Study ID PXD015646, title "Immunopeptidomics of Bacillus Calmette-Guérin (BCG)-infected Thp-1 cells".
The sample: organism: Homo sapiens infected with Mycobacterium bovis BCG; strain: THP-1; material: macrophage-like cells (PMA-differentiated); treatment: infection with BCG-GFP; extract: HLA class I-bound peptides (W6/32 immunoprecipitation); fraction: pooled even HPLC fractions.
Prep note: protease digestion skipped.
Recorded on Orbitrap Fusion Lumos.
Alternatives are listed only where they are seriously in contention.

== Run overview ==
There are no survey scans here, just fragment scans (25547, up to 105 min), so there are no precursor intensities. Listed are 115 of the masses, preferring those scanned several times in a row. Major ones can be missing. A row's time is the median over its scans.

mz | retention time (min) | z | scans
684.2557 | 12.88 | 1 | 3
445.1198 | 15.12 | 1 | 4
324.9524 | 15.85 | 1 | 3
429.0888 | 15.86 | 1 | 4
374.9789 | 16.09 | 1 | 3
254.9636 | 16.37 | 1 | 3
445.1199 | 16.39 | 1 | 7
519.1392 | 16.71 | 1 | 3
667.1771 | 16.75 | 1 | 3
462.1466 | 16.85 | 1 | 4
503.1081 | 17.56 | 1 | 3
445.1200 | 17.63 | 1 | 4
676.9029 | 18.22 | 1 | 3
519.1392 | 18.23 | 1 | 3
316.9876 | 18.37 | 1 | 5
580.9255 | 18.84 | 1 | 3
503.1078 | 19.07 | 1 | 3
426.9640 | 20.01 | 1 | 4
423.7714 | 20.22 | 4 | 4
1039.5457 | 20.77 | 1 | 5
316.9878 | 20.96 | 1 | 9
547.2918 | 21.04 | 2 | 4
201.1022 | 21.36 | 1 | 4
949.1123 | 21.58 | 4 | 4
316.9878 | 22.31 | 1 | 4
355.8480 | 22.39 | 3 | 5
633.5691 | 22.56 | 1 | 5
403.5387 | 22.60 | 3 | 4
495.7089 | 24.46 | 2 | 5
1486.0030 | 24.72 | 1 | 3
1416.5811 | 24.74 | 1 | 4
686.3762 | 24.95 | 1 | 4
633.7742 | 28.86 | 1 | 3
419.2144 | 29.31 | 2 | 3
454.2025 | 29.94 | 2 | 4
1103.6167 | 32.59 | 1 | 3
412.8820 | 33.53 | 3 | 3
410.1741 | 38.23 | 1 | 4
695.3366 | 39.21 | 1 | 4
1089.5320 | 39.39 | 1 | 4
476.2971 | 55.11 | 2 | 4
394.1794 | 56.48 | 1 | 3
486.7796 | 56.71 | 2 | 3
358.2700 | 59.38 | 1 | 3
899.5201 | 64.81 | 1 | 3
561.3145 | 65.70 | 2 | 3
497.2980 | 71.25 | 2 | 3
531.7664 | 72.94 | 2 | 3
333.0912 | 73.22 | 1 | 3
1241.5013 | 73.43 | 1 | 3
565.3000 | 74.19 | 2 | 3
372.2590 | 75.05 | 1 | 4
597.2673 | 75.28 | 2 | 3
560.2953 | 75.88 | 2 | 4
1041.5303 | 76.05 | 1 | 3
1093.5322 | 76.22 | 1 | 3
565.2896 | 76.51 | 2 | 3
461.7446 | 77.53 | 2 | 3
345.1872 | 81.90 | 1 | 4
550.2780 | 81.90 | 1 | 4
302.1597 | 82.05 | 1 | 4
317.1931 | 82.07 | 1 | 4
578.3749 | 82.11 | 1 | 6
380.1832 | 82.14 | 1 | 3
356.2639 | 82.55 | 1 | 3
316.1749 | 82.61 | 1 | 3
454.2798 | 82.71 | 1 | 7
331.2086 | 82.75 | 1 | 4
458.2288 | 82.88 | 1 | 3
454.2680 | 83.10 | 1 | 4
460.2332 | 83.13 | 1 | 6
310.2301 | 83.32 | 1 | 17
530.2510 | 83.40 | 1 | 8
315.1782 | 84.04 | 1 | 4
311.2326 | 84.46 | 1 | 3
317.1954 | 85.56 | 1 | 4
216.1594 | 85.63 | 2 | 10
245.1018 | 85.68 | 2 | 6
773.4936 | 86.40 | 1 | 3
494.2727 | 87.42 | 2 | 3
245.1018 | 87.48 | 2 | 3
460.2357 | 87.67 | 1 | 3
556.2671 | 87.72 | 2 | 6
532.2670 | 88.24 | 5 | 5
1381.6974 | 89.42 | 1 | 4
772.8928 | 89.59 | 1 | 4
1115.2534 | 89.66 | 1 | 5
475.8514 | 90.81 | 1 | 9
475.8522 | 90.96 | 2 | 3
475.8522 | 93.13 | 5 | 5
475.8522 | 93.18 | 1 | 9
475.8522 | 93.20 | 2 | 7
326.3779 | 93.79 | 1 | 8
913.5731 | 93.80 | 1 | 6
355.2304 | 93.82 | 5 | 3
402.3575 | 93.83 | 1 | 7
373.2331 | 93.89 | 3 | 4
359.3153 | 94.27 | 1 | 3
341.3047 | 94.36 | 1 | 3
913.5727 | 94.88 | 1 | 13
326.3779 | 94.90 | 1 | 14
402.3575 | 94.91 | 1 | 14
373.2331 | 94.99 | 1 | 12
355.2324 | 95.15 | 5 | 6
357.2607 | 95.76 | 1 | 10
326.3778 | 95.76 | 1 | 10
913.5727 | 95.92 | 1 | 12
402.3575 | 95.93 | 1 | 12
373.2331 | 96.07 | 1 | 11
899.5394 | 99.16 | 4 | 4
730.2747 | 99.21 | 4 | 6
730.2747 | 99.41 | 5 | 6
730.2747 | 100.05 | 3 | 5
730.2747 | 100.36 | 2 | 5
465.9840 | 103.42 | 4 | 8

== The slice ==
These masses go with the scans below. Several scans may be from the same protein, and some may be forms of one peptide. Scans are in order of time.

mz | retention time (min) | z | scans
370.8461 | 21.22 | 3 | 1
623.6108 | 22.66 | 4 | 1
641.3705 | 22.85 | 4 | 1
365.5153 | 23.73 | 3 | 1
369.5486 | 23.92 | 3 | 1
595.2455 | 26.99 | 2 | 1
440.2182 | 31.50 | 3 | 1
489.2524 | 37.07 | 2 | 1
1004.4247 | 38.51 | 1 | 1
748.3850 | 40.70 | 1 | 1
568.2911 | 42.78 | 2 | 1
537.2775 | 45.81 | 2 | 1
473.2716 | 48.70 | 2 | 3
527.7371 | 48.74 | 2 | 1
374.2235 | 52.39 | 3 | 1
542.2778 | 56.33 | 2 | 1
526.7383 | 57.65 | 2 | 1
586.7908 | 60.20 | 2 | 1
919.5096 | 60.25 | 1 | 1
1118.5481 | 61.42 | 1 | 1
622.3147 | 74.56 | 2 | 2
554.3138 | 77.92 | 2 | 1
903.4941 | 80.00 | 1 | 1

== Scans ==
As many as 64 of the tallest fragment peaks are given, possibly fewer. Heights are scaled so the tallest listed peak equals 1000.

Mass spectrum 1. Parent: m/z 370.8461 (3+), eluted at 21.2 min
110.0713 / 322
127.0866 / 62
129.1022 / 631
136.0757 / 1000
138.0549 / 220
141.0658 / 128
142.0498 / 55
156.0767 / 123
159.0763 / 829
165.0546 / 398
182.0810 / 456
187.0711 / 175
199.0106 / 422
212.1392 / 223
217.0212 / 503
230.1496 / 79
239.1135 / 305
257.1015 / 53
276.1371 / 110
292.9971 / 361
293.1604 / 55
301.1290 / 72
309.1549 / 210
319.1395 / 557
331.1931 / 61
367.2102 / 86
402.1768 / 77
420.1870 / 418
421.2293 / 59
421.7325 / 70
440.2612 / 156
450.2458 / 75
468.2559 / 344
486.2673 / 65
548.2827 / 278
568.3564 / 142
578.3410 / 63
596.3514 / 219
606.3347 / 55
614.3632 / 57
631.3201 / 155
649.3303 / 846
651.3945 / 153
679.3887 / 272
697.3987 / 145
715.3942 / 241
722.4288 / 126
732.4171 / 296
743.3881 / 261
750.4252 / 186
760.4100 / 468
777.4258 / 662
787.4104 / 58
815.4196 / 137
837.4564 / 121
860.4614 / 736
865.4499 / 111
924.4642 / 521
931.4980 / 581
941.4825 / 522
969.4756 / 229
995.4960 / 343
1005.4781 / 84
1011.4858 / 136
Best match: DAM(+15.99)KTKTHY
Assignment confidence: confident, 99%
Fragment annotation: 110.0713 immonium H | 136.0757 immonium Y | 159.0763 a2 | 182.0810 y1 | 187.0711 b2 | 212.1392 internal KT-H2O | 230.1496 internal KT | 239.1135 internal TH | 276.1371 internal M(+15.99)K | 301.1290 y2-H2O | 319.1395 y2 | 367.2102 internal KTH | 402.1768 y3-H2O | 420.1870 y3 | 468.2559 internal TKTH | 548.2827 y4 | 631.3201 y5-H2O | 649.3303 y5 | 777.4258 y6 | 860.4614 y7-CH4SO | 865.4499 b8-CH4SO | 924.4642 y7 | 931.4980 y8-CH4SO | 995.4960 y8

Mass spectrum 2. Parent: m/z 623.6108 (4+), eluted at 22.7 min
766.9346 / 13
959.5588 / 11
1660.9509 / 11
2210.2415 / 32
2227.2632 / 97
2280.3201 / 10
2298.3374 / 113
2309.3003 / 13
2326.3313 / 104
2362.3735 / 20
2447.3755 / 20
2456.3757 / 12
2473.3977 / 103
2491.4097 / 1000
Best match: (+42.01)-SSKRTKTKTKKRPQRATSNVF
Assignment confidence: fairly confident, 90%
Fragment annotation: 766.9346 y13²⁺ | 959.5588 b8 | 1660.9509 y14 | 2210.2415 b19-NH3 | 2227.2632 b19 | 2298.3374 a20 | 2309.3003 b20-NH3 | 2326.3313 b20 | 2362.3735 y20 | 2491.4097 p

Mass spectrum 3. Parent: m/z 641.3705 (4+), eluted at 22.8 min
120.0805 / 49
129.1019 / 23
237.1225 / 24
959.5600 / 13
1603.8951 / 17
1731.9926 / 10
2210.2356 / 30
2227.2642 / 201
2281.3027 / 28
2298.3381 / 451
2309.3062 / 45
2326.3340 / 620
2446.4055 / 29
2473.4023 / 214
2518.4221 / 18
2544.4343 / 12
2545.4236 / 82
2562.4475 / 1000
Against scan 2, the neutral mass is about 71.04 Da heavier. Recurring here: that scan's b8, b19 and b20. Moved by the same mass: that scan's y14 to 1731.9926 (y15 here).
Best match: (+42.01)-SSKRTKTKTKKRPQRATSNVFA
Assignment confidence: tentative, 60%
Fragment annotation: 120.0805 immonium F | 237.1225 y2 | 959.5600 b8 | 1603.8951 y14 | 1731.9926 y15 | 2210.2356 b19-NH3 | 2227.2642 b19 | 2298.3381 a20 | 2309.3062 b20-NH3 | 2326.3340 b20 | 2473.4023 b21 | 2562.4475 p

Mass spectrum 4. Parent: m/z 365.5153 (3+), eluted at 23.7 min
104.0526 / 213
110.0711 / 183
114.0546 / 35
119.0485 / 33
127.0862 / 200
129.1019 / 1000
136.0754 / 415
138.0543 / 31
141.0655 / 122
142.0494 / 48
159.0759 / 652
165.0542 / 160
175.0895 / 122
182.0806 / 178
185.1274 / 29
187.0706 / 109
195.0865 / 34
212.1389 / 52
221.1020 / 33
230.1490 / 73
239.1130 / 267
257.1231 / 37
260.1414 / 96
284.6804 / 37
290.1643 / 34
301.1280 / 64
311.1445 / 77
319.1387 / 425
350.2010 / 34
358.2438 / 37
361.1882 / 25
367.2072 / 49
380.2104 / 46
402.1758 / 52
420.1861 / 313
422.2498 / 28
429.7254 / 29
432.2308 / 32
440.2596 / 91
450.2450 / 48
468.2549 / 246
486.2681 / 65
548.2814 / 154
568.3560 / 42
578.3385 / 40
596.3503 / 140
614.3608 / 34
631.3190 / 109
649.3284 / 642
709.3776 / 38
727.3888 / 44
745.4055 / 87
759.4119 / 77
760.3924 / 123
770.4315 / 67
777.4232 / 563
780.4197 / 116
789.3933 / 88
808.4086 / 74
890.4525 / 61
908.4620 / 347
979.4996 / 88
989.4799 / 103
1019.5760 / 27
Against scan 1, the neutral mass is about 15.99 Da lighter. Shared peaks include scan 1's b2, y1, y2, y3, y4, y5 and y6. Moved by the same mass: that scan's y7 to 908.4620, y8 to 979.4996.
Best match: DAMKTKTHY
Assignment confidence: confident, 99%
Fragment annotation: 104.0526 immonium M | 110.0711 immonium H | 136.0754 immonium Y | 159.0759 a2 | 182.0806 y1 | 187.0706 b2 | 212.1389 internal KT-H2O | 221.1020 internal TH-H2O | 230.1490 internal KT | 239.1130 internal TH | 260.1414 internal MK | 301.1280 y2-H2O | 319.1387 y2 | 358.2438 internal KTK | 361.1882 internal MKT | 367.2072 internal KTH | 380.2104 y6-H2O²⁺ | 402.1758 y3-H2O | 420.1861 y3 | 468.2549 internal TKTH | 548.2814 y4 | 631.3190 y5-H2O | 649.3284 y5 | 759.4119 y6-H2O | 760.3924 y6-NH3 | 777.4232 y6 | 890.4525 y7-H2O | 908.4620 y7 | 979.4996 y8

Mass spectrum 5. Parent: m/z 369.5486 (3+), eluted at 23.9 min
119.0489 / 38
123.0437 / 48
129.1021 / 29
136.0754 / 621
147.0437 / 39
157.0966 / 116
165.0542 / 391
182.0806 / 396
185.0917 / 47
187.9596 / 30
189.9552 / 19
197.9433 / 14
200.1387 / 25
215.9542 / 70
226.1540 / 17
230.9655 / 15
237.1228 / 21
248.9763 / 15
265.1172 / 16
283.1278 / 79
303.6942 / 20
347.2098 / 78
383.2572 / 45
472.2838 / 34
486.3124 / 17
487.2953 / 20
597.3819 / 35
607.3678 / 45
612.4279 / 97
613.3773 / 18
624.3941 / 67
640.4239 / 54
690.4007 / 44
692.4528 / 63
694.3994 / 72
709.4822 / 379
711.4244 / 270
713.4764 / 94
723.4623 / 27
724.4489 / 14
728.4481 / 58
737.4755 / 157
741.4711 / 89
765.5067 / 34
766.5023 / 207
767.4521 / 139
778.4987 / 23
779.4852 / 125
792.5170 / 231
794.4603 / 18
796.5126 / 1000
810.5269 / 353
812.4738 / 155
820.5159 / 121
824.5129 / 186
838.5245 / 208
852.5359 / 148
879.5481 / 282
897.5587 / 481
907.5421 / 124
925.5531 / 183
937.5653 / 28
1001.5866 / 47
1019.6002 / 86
Best match: SPKRKNITY
Assignment confidence: confident, 99%
Fragment annotation: 136.0754 immonium Y | 157.0966 b3²⁺ | 182.0806 y1 | 185.0917 b2 | 265.1172 y2-H2O | 283.1278 y2 | 347.2098 b6-H2O²⁺ | 597.3819 b5 | 624.3941 internal PKRKN | 694.3994 b6-NH3 | 711.4244 b6 | 737.4755 internal PKRKNI | 796.5126 a7 | 824.5129 b7 | 897.5587 a8 | 907.5421 b8-H2O | 925.5531 b8 | 1001.5866 y8-H2O | 1019.6002 y8

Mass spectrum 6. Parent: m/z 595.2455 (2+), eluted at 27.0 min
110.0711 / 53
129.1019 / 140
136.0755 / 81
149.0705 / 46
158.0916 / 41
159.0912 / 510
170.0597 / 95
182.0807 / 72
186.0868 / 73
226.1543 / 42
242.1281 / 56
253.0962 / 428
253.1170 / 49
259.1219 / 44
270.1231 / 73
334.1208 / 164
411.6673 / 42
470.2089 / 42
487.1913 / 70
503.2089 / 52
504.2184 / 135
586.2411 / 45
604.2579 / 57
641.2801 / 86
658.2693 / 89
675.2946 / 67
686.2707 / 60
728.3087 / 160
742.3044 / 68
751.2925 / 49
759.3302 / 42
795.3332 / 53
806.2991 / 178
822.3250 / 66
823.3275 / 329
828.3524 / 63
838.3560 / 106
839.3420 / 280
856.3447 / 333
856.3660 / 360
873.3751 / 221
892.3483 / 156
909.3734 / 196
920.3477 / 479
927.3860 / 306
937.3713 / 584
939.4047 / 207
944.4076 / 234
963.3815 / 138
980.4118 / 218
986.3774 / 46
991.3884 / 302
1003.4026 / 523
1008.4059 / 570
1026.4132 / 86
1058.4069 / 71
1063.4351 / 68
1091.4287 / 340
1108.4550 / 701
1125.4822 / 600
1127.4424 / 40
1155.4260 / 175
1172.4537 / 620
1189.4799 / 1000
Best match: WM(+15.99)QSHHNAY
Assignment confidence: confident, 99%
Fragment annotation: 110.0711 immonium H | 136.0755 immonium Y | 158.0916 internal NA-CO | 159.0912 immonium W | 182.0807 y1 | 186.0868 internal NA | 253.1170 y2 | 270.1231 b2-CH4SO | 334.1208 b2 | 487.1913 y4-NH3 | 504.2184 y4 | 586.2411 p-H2O²⁺ | 641.2801 y5 | 686.2707 b5 | 728.3087 y6 | 759.3302 b6-CH4SO | 795.3332 a6 | 806.2991 b6-NH3 | 823.3275 b6 | 838.3560 y7-H2O | 839.3420 y7-NH3 | 856.3660 y7 | 873.3751 b7-CH4SO | 909.3734 a7 | 920.3477 b7-NH3 | 937.3713 b7 | 939.4047 y8-CH4SO | 944.4076 b8-CH4SO | 980.4118 a8 | 986.3774 y8-NH3 | 991.3884 b8-NH3 | 1003.4026 y8 | 1008.4059 b8 | 1189.4799 p

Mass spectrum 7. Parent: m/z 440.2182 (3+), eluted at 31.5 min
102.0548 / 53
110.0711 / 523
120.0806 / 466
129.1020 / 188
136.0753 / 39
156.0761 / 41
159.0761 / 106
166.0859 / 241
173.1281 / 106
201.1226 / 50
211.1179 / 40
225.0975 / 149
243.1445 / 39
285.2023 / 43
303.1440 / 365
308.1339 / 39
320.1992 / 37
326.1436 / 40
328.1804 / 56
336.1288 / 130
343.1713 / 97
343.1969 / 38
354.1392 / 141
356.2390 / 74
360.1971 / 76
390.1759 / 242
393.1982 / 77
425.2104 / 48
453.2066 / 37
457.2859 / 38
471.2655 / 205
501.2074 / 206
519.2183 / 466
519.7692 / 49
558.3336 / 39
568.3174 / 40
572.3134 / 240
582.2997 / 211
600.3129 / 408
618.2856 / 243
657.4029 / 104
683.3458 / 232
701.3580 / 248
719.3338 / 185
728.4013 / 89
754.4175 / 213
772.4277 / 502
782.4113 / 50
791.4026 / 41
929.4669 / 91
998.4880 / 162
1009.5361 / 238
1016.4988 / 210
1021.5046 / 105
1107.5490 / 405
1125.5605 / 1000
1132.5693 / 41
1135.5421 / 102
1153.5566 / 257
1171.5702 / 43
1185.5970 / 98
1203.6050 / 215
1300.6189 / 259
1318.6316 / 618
Best match: DARKETVESHF
Assignment confidence: confident, 99%
Fragment annotation: 102.0548 immonium E | 110.0711 immonium H | 120.0806 immonium F | 159.0761 a2 | 166.0859 y1 | 173.1281 internal TV-CO | 201.1226 internal TV | 225.0975 internal SH | 285.2023 internal RK | 303.1440 y2 | 326.1436 b3-NH3 | 336.1288 internal ESH-H2O | 343.1713 b3 | 354.1392 internal ESH | 356.2390 internal ARK | 390.1759 y3 | 453.2066 internal VESH | 471.2655 b4 | 501.2074 y4-H2O | 519.2183 y4 | 572.3134 a5 | 582.2997 b5-H2O | 600.3129 b5 | 618.2856 y5 | 683.3458 b6-H2O | 701.3580 b6 | 719.3338 y6 | 782.4113 b7-H2O | 929.4669 b8 | 998.4880 b9-H2O | 1016.4988 b9 | 1125.5605 a10 | 1132.5693 y9 | 1135.5421 b10-H2O | 1153.5566 b10 | 1185.5970 y10-H2O | 1203.6050 y10 | 1318.6316 p

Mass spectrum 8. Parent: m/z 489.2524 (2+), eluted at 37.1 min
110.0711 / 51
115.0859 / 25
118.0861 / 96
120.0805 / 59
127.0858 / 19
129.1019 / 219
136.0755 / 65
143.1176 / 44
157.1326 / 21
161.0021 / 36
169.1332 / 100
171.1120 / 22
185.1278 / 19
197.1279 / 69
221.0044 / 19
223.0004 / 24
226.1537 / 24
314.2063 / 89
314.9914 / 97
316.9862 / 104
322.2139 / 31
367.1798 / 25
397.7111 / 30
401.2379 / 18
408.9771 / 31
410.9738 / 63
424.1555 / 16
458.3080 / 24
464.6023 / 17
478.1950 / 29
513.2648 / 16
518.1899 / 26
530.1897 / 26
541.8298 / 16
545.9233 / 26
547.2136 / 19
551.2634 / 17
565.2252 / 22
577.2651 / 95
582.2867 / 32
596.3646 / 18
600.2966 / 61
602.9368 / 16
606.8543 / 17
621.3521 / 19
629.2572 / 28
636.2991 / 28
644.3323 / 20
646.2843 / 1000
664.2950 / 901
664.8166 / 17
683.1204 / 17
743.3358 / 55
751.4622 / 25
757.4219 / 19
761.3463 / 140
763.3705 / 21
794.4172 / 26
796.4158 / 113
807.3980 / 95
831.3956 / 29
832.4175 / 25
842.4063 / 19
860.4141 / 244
Best match: KM(+15.99)SDVSPVV
Assignment confidence: confident, 99%
Fragment annotation: 118.0861 y1 | 169.1332 internal PV-CO | 197.1279 internal PV | 314.2063 y3 | 401.2379 y4 | 478.1950 b4 | 513.2648 b5-CH4SO | 577.2651 b5 | 600.2966 b6-CH4SO | 636.2991 a6 | 646.2843 b6-H2O | 664.2950 b6 | 743.3358 b7-H2O | 761.3463 b7 | 796.4158 b8-CH4SO | 831.3956 y8-H2O | 832.4175 a8 | 842.4063 b8-H2O | 860.4141 b8

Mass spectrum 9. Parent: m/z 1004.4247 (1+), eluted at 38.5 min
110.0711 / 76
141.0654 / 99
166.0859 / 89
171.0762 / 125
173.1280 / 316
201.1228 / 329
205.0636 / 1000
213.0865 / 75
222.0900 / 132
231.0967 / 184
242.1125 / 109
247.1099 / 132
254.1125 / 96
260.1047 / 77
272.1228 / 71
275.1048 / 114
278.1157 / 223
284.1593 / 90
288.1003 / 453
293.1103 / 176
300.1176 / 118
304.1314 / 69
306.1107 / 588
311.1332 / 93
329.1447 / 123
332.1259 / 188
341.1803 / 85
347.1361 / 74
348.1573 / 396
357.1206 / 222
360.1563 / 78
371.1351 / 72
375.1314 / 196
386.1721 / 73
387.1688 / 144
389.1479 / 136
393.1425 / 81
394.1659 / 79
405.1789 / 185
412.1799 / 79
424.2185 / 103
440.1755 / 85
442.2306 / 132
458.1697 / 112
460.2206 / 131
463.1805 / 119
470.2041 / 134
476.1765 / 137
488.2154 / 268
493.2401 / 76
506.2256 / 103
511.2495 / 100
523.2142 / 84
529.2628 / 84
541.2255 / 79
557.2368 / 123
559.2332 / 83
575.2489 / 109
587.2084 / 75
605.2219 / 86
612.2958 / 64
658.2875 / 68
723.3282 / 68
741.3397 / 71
Best match: TVM(+15.99)GTSTEY
Assignment confidence: confident, 99%
Fragment annotation: 173.1280 a2 | 201.1228 b2 | 284.1593 b3-CH4SO | 341.1803 b4-CH4SO | 348.1573 b3 | 387.1688 b4-H2O | 405.1789 b4 | 442.2306 b5-CH4SO | 488.2154 b5-H2O | 506.2256 b5 | 529.2628 b6-CH4SO | 575.2489 b6-H2O

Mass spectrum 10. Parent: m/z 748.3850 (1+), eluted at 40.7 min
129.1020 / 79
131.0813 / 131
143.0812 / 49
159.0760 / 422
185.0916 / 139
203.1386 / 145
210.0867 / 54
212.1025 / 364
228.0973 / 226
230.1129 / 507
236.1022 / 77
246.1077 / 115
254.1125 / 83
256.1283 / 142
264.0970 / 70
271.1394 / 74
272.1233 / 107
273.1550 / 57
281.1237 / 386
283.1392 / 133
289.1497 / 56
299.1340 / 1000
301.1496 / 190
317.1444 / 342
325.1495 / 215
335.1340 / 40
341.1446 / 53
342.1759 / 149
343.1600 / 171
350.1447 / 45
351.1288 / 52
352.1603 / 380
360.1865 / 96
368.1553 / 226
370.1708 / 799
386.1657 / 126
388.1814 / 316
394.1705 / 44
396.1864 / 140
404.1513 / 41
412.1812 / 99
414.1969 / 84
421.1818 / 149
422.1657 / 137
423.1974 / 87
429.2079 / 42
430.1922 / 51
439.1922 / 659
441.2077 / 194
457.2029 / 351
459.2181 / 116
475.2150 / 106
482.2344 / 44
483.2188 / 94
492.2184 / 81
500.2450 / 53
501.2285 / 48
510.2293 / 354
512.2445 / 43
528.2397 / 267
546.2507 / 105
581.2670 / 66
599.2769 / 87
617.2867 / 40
Best match: SAASASAAL
Assignment confidence: fairly confident, 90%
Other candidates: AASSASAIA (doubtful, 5%)
Fragment annotation (first sequence): 131.0813 a2 | 143.0812 internal AA | 159.0760 b2 | 203.1386 y2 | 228.0973 internal SAS-H2O | 230.1129 b3 | 246.1077 internal SAS | 289.1497 a4 | 299.1340 b4-H2O | 301.1496 internal AASA | 317.1444 b4 | 360.1865 a5 | 370.1708 b5-H2O | 388.1814 b5 | 457.2029 b6-H2O | 475.2150 b6 | 528.2397 b7-H2O | 546.2507 b7 | 599.2769 b8-H2O | 617.2867 b8

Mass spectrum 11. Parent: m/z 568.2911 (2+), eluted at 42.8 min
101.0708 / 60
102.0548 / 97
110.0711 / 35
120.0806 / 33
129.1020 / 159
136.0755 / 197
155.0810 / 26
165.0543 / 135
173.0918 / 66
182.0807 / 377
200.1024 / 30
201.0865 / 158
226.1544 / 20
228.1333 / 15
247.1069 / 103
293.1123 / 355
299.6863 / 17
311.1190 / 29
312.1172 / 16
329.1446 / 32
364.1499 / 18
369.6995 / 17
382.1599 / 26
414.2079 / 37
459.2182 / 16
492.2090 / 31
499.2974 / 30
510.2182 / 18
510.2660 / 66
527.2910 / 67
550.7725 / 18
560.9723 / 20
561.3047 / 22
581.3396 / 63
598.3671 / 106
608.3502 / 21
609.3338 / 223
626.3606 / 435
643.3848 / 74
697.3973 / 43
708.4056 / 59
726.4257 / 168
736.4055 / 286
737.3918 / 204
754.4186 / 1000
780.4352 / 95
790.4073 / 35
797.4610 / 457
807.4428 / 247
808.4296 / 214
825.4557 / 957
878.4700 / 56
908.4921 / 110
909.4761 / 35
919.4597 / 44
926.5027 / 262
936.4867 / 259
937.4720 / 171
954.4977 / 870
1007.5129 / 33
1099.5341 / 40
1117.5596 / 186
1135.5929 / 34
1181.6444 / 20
Best match: QERLVQAEY
Assignment confidence: confident, 99%
Fragment annotation: 101.0708 a1 | 102.0548 immonium E | 136.0755 immonium Y | 173.0918 internal AE-CO | 182.0807 y1 | 200.1024 internal QA | 201.0865 internal AE | 228.1333 internal VQ | 293.1123 y2-H2O | 311.1190 y2 | 329.1446 internal QAE | 364.1499 y3-H2O | 382.1599 y3 | 414.2079 b3 | 492.2090 y4-H2O | 499.2974 a4 | 510.2182 y4 | 510.2660 b4-NH3 | 527.2910 b4 | 598.3671 a5 | 608.3502 b5-H2O | 609.3338 b5-NH3 | 626.3606 b5 | 726.4257 a6 | 736.4055 b6-H2O | 737.3918 b6-NH3 | 754.4186 b6 | 797.4610 a7 | 807.4428 b7-H2O | 808.4296 b7-NH3 | 825.4557 b7 | 878.4700 y7 | 926.5027 a8 | 936.4867 b8-H2O | 937.4720 b8-NH3 | 954.4977 b8 | 1007.5129 y8

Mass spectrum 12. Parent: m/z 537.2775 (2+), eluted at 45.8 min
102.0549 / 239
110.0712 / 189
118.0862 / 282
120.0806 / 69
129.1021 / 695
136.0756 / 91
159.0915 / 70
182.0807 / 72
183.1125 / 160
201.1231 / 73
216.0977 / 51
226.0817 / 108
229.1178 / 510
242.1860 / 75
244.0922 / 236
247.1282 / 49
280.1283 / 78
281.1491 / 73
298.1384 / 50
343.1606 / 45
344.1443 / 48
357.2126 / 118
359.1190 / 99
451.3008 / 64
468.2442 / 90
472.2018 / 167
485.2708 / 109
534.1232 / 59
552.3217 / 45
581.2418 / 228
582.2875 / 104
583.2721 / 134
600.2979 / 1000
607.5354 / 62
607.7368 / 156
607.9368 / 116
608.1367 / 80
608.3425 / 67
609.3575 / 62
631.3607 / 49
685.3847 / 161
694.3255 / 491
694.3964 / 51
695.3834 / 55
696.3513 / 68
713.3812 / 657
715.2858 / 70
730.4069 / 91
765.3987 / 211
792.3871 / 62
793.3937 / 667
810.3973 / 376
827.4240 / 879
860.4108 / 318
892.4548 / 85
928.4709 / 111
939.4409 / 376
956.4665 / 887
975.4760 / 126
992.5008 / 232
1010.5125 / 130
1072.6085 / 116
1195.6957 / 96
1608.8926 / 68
Best match: KLDQDLNEV
Assignment confidence: confident, 99%
Fragment annotation: 102.0549 immonium E | 118.0862 y1 | 216.0977 internal DQ-CO | 229.1178 y2-H2O | 242.1860 b2 | 244.0922 internal DQ | 247.1282 y2 | 343.1606 y3-H2O | 344.1443 y3-NH3 | 357.2126 b3 | 359.1190 internal DQD | 468.2442 b4-NH3 | 472.2018 internal LDQD | 485.2708 b4 | 582.2875 b5-H2O | 583.2721 b5-NH3 | 600.2979 b5 | 685.3847 a6 | 696.3513 b6-NH3 | 713.3812 b6 | 810.3973 b7-NH3 | 827.4240 b7 | 928.4709 a8 | 939.4409 b8-NH3 | 956.4665 b8

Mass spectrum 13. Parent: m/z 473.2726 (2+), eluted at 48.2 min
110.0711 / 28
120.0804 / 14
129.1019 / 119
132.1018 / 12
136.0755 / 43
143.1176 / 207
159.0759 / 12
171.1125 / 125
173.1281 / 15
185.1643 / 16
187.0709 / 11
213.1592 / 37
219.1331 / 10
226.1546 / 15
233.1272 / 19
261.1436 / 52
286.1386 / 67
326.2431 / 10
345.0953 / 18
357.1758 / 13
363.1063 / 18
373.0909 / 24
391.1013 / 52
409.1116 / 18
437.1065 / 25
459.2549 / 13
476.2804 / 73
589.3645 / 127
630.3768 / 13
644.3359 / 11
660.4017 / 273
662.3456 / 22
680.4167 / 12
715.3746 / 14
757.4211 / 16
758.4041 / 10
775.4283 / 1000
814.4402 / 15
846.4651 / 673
Best match: VADAIRTSL
Assignment confidence: confident, 99%
Fragment annotation: 132.1018 y1 | 143.1176 a2 | 159.0759 internal AD-CO | 171.1125 b2 | 187.0709 internal AD | 219.1331 y2 | 286.1386 b3 | 357.1758 b4 | 459.2549 y4-NH3 | 476.2804 y4 | 589.3645 y5 | 660.4017 y6 | 757.4211 y7-H2O | 758.4041 y7-NH3 | 775.4283 y7 | 814.4402 b8 | 846.4651 y8

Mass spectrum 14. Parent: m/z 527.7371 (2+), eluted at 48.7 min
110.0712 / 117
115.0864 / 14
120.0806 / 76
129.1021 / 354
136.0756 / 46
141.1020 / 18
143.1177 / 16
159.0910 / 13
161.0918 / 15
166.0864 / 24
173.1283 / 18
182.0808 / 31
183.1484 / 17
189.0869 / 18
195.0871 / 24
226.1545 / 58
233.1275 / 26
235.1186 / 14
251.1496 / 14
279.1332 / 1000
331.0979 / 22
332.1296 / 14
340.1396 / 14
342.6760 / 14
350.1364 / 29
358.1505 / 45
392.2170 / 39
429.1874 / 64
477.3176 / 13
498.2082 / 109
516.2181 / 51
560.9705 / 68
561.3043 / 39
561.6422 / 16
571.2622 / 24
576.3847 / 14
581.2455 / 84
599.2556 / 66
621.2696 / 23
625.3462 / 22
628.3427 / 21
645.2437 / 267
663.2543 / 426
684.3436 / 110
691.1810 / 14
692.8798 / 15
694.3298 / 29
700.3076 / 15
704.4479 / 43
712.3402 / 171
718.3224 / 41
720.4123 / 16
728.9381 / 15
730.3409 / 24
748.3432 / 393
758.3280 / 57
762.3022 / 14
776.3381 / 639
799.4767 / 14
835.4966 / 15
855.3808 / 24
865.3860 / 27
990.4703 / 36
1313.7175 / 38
Best match: HGYASM(+15.99)LPY
Assignment confidence: confident, 99%
Fragment annotation: 110.0712 immonium H | 136.0756 immonium Y | 182.0808 y1 | 195.0871 b2 | 279.1332 y2 | 332.1296 b6²⁺ | 340.1396 b3-H2O | 358.1505 b3 | 392.2170 y3 | 429.1874 b4 | 498.2082 b5-H2O | 516.2181 b5 | 599.2556 b6-CH4SO | 645.2437 b6-H2O | 663.2543 b6 | 712.3402 b7-CH4SO | 748.3432 a7 | 758.3280 b7-H2O | 776.3381 b7 | 855.3808 b8-H2O

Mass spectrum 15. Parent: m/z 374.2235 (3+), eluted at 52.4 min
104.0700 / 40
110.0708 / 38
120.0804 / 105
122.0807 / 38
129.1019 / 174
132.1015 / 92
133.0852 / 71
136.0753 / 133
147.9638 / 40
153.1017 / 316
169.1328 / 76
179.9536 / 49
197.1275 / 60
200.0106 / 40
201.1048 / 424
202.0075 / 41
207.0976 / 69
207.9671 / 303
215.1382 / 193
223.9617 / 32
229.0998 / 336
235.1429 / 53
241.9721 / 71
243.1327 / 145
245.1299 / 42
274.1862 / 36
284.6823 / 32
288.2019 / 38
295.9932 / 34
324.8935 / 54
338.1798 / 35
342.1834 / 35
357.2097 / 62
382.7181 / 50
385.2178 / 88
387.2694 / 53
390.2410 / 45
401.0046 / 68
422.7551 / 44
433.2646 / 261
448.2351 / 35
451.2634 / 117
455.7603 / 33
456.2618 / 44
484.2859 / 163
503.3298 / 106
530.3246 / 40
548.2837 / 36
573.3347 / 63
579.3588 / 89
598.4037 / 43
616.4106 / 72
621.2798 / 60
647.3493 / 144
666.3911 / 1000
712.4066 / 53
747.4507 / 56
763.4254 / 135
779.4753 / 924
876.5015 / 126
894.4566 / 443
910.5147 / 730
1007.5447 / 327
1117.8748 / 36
Best match: IPMISKLRY
Assignment confidence: confident, 99%
Fragment annotation: 136.0753 immonium Y | 338.1798 y2 | 342.1834 b3 | 390.2410 y6²⁺ | 451.2634 y3 | 455.7603 y7²⁺ | 579.3588 y4 | 666.3911 y5 | 779.4753 y6 | 910.5147 y7

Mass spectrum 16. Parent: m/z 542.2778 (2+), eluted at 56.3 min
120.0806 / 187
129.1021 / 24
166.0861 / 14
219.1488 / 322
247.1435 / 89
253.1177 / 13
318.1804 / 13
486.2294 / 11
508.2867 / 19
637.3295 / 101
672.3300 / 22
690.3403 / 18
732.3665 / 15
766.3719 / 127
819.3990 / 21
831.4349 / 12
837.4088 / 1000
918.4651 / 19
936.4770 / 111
Best match: FVAEERVSF
Assignment confidence: confident, 99%
Fragment annotation: 120.0806 immonium F | 166.0861 y1 | 219.1488 a2 | 247.1435 b2 | 253.1177 y2 | 318.1804 b3 | 486.2294 internal AEER | 508.2867 y4 | 637.3295 y5 | 732.3665 b6 | 766.3719 y6 | 819.3990 y7-H2O | 831.4349 b7 | 837.4088 y7 | 918.4651 b8 | 936.4770 y8

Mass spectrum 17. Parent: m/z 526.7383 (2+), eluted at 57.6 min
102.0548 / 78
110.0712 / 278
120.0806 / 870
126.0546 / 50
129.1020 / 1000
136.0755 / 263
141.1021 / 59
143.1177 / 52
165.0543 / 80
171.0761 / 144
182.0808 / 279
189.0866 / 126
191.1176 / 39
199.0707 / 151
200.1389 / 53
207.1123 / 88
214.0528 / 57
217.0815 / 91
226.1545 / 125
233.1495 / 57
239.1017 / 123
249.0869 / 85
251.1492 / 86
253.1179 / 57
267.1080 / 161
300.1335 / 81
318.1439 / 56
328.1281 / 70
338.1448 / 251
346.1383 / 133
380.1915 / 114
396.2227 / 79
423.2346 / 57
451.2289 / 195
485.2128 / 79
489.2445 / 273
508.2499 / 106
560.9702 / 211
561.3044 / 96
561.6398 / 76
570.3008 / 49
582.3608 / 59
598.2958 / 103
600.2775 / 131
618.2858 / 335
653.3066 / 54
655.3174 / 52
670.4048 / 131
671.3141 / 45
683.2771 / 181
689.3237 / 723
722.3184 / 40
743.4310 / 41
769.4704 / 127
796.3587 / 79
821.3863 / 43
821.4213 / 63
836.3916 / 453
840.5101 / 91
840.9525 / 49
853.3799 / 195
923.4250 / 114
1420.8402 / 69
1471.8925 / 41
Best match: ESFAEHLGY
Assignment confidence: confident, 99%
Fragment annotation: 102.0548 a1 | 110.0712 immonium H | 120.0806 immonium F | 136.0755 immonium Y | 182.0808 y1 | 189.0866 a2 | 199.0707 b2-H2O | 217.0815 b2 | 239.1017 y2 | 251.1492 internal HL | 267.1080 internal EH | 338.1448 internal AEH | 346.1383 b3-H2O | 380.1915 internal EHL | 451.2289 internal AEHL | 485.2128 internal FAEH | 489.2445 y4 | 600.2775 y5-H2O | 618.2858 y5 | 671.3141 y6-H2O | 683.2771 b6-H2O | 689.3237 y6 | 796.3587 b7-H2O | 836.3916 y7 | 853.3799 b8-H2O | 923.4250 y8

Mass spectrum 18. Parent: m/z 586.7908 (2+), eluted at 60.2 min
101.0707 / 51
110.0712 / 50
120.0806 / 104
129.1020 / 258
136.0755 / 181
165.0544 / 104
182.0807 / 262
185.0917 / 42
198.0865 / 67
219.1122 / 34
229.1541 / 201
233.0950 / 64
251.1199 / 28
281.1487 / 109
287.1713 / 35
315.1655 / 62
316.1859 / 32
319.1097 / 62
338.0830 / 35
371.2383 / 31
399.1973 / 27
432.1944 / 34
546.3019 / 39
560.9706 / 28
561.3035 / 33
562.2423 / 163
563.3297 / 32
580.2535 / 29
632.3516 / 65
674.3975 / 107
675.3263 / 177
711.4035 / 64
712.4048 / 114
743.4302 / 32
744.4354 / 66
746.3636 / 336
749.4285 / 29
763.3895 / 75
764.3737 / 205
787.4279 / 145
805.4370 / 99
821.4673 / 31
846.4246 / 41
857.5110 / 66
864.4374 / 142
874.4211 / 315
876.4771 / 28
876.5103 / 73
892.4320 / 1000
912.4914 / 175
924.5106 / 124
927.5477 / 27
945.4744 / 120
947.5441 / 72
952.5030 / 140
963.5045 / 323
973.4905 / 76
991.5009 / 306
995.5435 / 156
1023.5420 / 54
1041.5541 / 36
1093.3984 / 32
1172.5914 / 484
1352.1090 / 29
Best match: EMYRLAQVY
Assignment confidence: confident, 99%
Fragment annotation: 101.0707 immonium Q | 136.0755 immonium Y | 182.0807 y1 | 233.0950 a2 | 281.1487 y2 | 562.2423 b4-H2O | 580.2535 b4 | 675.3263 b5-H2O | 746.3636 b6-H2O | 749.4285 y6 | 764.3737 b6 | 864.4374 a7 | 874.4211 b7-H2O | 892.4320 b7 | 912.4914 y7 | 963.5045 a8 | 973.4905 b8-H2O | 991.5009 b8

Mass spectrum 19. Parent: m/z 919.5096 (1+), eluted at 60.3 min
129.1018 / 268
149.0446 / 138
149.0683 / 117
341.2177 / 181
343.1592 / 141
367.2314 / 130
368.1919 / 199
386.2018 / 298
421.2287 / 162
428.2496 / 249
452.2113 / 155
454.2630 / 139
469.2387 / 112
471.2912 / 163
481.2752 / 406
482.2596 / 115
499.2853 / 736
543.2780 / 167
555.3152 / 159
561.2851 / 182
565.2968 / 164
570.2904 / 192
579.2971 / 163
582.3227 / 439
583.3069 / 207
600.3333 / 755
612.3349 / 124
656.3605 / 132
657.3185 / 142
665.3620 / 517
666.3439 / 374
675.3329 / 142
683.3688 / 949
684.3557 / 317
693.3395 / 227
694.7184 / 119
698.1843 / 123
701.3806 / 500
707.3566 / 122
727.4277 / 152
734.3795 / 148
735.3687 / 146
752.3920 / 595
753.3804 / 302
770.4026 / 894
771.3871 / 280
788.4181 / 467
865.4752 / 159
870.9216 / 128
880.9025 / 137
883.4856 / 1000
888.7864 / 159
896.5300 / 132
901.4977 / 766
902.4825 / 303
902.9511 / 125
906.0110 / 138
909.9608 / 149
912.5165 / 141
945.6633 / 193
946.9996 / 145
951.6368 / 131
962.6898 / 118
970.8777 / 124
Best match: LLNSATTSL
Assignment confidence: confident, 99%
Fragment annotation: 341.2177 b3 | 386.2018 internal LNSA | 421.2287 y4 | 428.2496 b4 | 471.2912 a5 | 481.2752 b5-H2O | 482.2596 b5-NH3 | 499.2853 b5 | 561.2851 y6-H2O | 579.2971 y6 | 582.3227 b6-H2O | 583.3069 b6-NH3 | 600.3333 b6 | 675.3329 y7-H2O | 683.3688 b7-H2O | 684.3557 b7-NH3 | 693.3395 y7 | 701.3806 b7 | 770.4026 b8-H2O | 771.3871 b8-NH3 | 788.4181 b8 | 901.4977 p-H2O | 902.4825 p-NH3

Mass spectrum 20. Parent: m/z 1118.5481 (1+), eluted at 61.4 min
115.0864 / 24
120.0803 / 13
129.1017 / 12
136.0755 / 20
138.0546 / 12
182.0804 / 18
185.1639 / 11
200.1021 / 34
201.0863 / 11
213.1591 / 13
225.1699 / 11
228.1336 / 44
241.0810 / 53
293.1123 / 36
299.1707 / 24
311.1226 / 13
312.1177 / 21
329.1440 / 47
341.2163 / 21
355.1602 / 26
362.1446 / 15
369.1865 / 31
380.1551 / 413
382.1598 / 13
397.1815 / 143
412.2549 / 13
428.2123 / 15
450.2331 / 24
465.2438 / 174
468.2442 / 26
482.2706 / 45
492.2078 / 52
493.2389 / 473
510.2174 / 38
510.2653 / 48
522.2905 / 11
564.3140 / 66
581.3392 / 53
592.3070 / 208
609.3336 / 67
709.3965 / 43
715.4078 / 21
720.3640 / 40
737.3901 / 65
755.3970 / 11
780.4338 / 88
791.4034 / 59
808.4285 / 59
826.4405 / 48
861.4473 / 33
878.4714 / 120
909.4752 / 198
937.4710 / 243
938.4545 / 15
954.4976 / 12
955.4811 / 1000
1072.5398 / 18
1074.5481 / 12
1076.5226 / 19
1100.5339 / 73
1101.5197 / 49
Relative to scan 11, this peptide measures about 17.03 Da lighter. Recurring here: that scan's y1, y2, y3, y4 and y7. Shifted by that mass: scan 11's b3 to 397.1815, b4 to 510.2653, b5 to 609.3336, b6 to 737.3901, b7 to 808.4285.
Best match: (-17.03)-QERLVQAEY
Assignment confidence: confident, 99%
Fragment annotation: 136.0755 immonium Y | 182.0804 y1 | 185.1639 internal LV-CO | 200.1021 internal QA | 201.0863 internal AE | 213.1591 internal LV | 228.1336 internal VQ | 241.0810 b2 | 293.1123 y2-H2O | 299.1707 internal VQA | 311.1226 y2 | 329.1440 internal QAE | 341.2163 internal LVQ | 369.1865 a3 | 382.1598 y3 | 397.1815 b3 | 412.2549 internal LVQA | 428.2123 internal VQAE | 482.2706 a4 | 492.2078 y4-H2O | 493.2389 b4-NH3 | 510.2174 y4 | 510.2653 b4 | 581.3392 a5 | 592.3070 b5-NH3 | 609.3336 b5 | 709.3965 a6 | 720.3640 b6-NH3 | 737.3901 b6 | 780.4338 a7 | 791.4034 b7-NH3 | 808.4285 b7 | 861.4473 y7-NH3 | 878.4714 y7 | 909.4752 a8 | 937.4710 b8 | 1100.5339 p-H2O | 1101.5197 p-NH3

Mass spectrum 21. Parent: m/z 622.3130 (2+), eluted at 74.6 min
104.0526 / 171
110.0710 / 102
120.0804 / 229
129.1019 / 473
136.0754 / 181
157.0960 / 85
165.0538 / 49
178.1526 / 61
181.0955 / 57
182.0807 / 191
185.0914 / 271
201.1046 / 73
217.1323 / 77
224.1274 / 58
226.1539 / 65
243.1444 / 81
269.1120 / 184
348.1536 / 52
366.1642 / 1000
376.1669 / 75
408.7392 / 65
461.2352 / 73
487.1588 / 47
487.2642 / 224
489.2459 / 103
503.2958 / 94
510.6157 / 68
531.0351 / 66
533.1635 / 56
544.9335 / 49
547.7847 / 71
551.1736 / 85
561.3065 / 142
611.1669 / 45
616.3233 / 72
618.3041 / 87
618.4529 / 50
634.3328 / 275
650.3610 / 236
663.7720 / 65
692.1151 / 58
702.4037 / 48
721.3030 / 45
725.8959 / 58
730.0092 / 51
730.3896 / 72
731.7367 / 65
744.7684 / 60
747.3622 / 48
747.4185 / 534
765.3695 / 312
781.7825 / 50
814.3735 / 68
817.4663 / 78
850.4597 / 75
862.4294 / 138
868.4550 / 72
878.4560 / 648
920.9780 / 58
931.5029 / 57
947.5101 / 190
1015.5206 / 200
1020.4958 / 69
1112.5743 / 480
Best match: MPFNKFIPSY
Assignment confidence: confident, 99%
Fragment annotation: 104.0526 immonium M | 120.0804 immonium F | 136.0754 immonium Y | 157.0960 internal PS-CO | 182.0807 y1 | 185.0914 internal PS | 201.1046 a2 | 243.1444 internal NK | 269.1120 y2 | 348.1536 y3-H2O | 366.1642 y3 | 376.1669 b3 | 461.2352 y4-H2O | 487.2642 internal PFNK | 503.2958 internal NKFI | 547.7847 y9-H2O²⁺ | 618.3041 b5 | 634.3328 internal PFNKF | 747.3622 b6-H2O | 747.4185 internal PFNKFI | 765.3695 b6 | 850.4597 a7 | 868.4550 y7 | 878.4560 b7 | 1015.5206 y8 | 1112.5743 y9

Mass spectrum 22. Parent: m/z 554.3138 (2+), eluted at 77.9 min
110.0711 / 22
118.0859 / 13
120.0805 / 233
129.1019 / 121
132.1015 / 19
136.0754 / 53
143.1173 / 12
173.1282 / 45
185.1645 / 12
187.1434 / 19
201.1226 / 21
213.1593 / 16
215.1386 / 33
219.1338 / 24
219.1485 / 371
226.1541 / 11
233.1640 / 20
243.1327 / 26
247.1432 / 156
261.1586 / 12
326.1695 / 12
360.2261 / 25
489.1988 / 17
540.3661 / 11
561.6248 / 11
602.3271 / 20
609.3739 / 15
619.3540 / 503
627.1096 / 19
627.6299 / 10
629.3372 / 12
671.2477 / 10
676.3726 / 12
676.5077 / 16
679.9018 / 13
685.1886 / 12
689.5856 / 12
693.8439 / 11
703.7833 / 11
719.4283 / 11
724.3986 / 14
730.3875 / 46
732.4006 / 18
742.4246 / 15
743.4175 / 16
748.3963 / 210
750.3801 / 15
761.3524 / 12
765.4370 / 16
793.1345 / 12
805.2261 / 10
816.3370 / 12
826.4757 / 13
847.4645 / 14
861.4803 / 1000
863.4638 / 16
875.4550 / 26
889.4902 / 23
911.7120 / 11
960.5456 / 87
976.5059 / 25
Best match: FVLEPRSFL
Assignment confidence: fairly confident, 95%
Fragment annotation: 120.0805 immonium F | 132.1015 y1 | 185.1645 internal VL-CO | 213.1593 internal VL | 215.1386 internal LE-CO | 219.1485 a2 | 243.1327 internal LE | 247.1432 b2 | 261.1586 y2-H2O | 360.2261 b3 | 602.3271 y5-NH3 | 619.3540 y5 | 730.3875 y6-H2O | 742.4246 b6 | 748.3963 y6 | 861.4803 y7 | 960.5456 y8

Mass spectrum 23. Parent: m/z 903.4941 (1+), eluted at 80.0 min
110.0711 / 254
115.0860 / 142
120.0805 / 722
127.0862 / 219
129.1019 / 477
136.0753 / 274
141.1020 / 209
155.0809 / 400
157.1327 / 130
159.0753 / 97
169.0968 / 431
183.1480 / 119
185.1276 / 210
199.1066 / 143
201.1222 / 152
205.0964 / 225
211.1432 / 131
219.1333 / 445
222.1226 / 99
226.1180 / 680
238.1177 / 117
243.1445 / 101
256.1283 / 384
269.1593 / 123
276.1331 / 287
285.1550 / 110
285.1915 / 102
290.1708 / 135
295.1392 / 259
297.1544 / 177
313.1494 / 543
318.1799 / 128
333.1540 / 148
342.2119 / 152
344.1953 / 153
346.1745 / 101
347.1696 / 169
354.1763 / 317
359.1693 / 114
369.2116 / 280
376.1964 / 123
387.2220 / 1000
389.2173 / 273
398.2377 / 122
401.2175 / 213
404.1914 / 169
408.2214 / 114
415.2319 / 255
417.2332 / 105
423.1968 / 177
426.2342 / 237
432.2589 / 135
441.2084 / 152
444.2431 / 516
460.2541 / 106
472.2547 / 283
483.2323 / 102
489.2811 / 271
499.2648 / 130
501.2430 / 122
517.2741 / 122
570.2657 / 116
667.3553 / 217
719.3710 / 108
Best match: ALFGAGPASI
Assignment confidence: confident, 99%
Fragment annotation: 120.0805 immonium F | 157.1327 a2 | 185.1276 b2 | 201.1222 y2-H2O | 219.1333 y2 | 226.1180 internal AGP | 238.1177 internal PAS-H2O | 256.1283 internal PAS | 276.1331 internal FGA | 290.1708 y3 | 297.1544 internal AGPA | 313.1494 internal GPAS | 318.1799 internal LFG | 333.1540 internal FGAG | 369.2116 y4-H2O | 387.2220 y4 | 389.2173 b4 | 426.2342 y5-H2O | 432.2589 a5 | 444.2431 y5 | 460.2541 b5 | 489.2811 a6 | 499.2648 b6-H2O | 517.2741 b6 | 667.3553 b8-H2O | 719.3710 y8

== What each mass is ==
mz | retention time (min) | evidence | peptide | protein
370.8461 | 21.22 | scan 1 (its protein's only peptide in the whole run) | DAM(+15.99)KTKTHY | MICA (or a close relative) (rests on one peptide)
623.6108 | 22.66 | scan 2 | (+42.01)-SSKRTKTKTKKRPQRATSNVF | MYL12A
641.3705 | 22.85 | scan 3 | (+42.01)-SSKRTKTKTKKRPQRATSNVFA (uncertain) | MYL12A, if the peptide is right
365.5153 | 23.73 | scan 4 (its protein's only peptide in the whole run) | DAMKTKTHY | MICA (or a close relative) (rests on one peptide)
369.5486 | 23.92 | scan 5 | SPKRKNITY | OCIAD1
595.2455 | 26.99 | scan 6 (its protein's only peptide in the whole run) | WM(+15.99)QSHHNAY | GEMIN8 (rests on one peptide)
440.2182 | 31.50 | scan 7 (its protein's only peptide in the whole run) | DARKETVESHF | TMEM63A (rests on one peptide)
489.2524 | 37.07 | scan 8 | KM(+15.99)SDVSPVV | RUNX2
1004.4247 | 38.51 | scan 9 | TVM(+15.99)GTSTEY | WDFY4
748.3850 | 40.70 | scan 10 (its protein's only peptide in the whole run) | SAASASAAL | SOX4 (rests on one peptide)
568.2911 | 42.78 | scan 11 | QERLVQAEY | PPT1
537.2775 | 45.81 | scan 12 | KLDQDLNEV | SMC3
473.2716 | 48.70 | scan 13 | VADAIRTSL | CCT4
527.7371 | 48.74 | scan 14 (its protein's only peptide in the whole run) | HGYASM(+15.99)LPY | MXD1 (rests on one peptide)
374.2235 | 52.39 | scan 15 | IPMISKLRY | SMC3
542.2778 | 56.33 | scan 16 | FVAEERVSF | WDFY4
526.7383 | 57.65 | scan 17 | ESFAEHLGY | SMARCA2
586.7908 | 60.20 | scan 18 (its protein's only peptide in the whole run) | EMYRLAQVY | KLHL42 (rests on one peptide)
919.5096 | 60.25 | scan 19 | LLNSATTSL | CCT4
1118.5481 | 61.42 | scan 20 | (-17.03)-QERLVQAEY | PPT1
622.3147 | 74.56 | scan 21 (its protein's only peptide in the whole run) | MPFNKFIPSY | MARF1 (rests on one peptide)
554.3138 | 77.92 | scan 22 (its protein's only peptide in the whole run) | FVLEPRSFL | OSBPL5 (rests on one peptide)
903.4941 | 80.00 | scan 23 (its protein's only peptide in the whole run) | ALFGAGPASI | DPYD (rests on one peptide)

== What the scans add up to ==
- Scans 9 and 16: 2 peptides of WD repeat- and FYVE domain-containing protein 4 (WDFY4, Q6ZS81, Homo sapiens). These scans cover residues 1042-1050 and 1280-1288 of its 3184 residues.
- Scans 12 and 15: 2 peptides of Structural maintenance of chromosomes protein 3 (SMC3, Q9UQE7, Homo sapiens). These scans cover residues 436-444 and 607-615 of its 1217 residues.
- Scans 13 and 19: 2 peptides of T-complex protein 1 subunit delta (CCT4, P50991, Homo sapiens). These scans cover residues 44-52 and 163-171 of its 539 residues.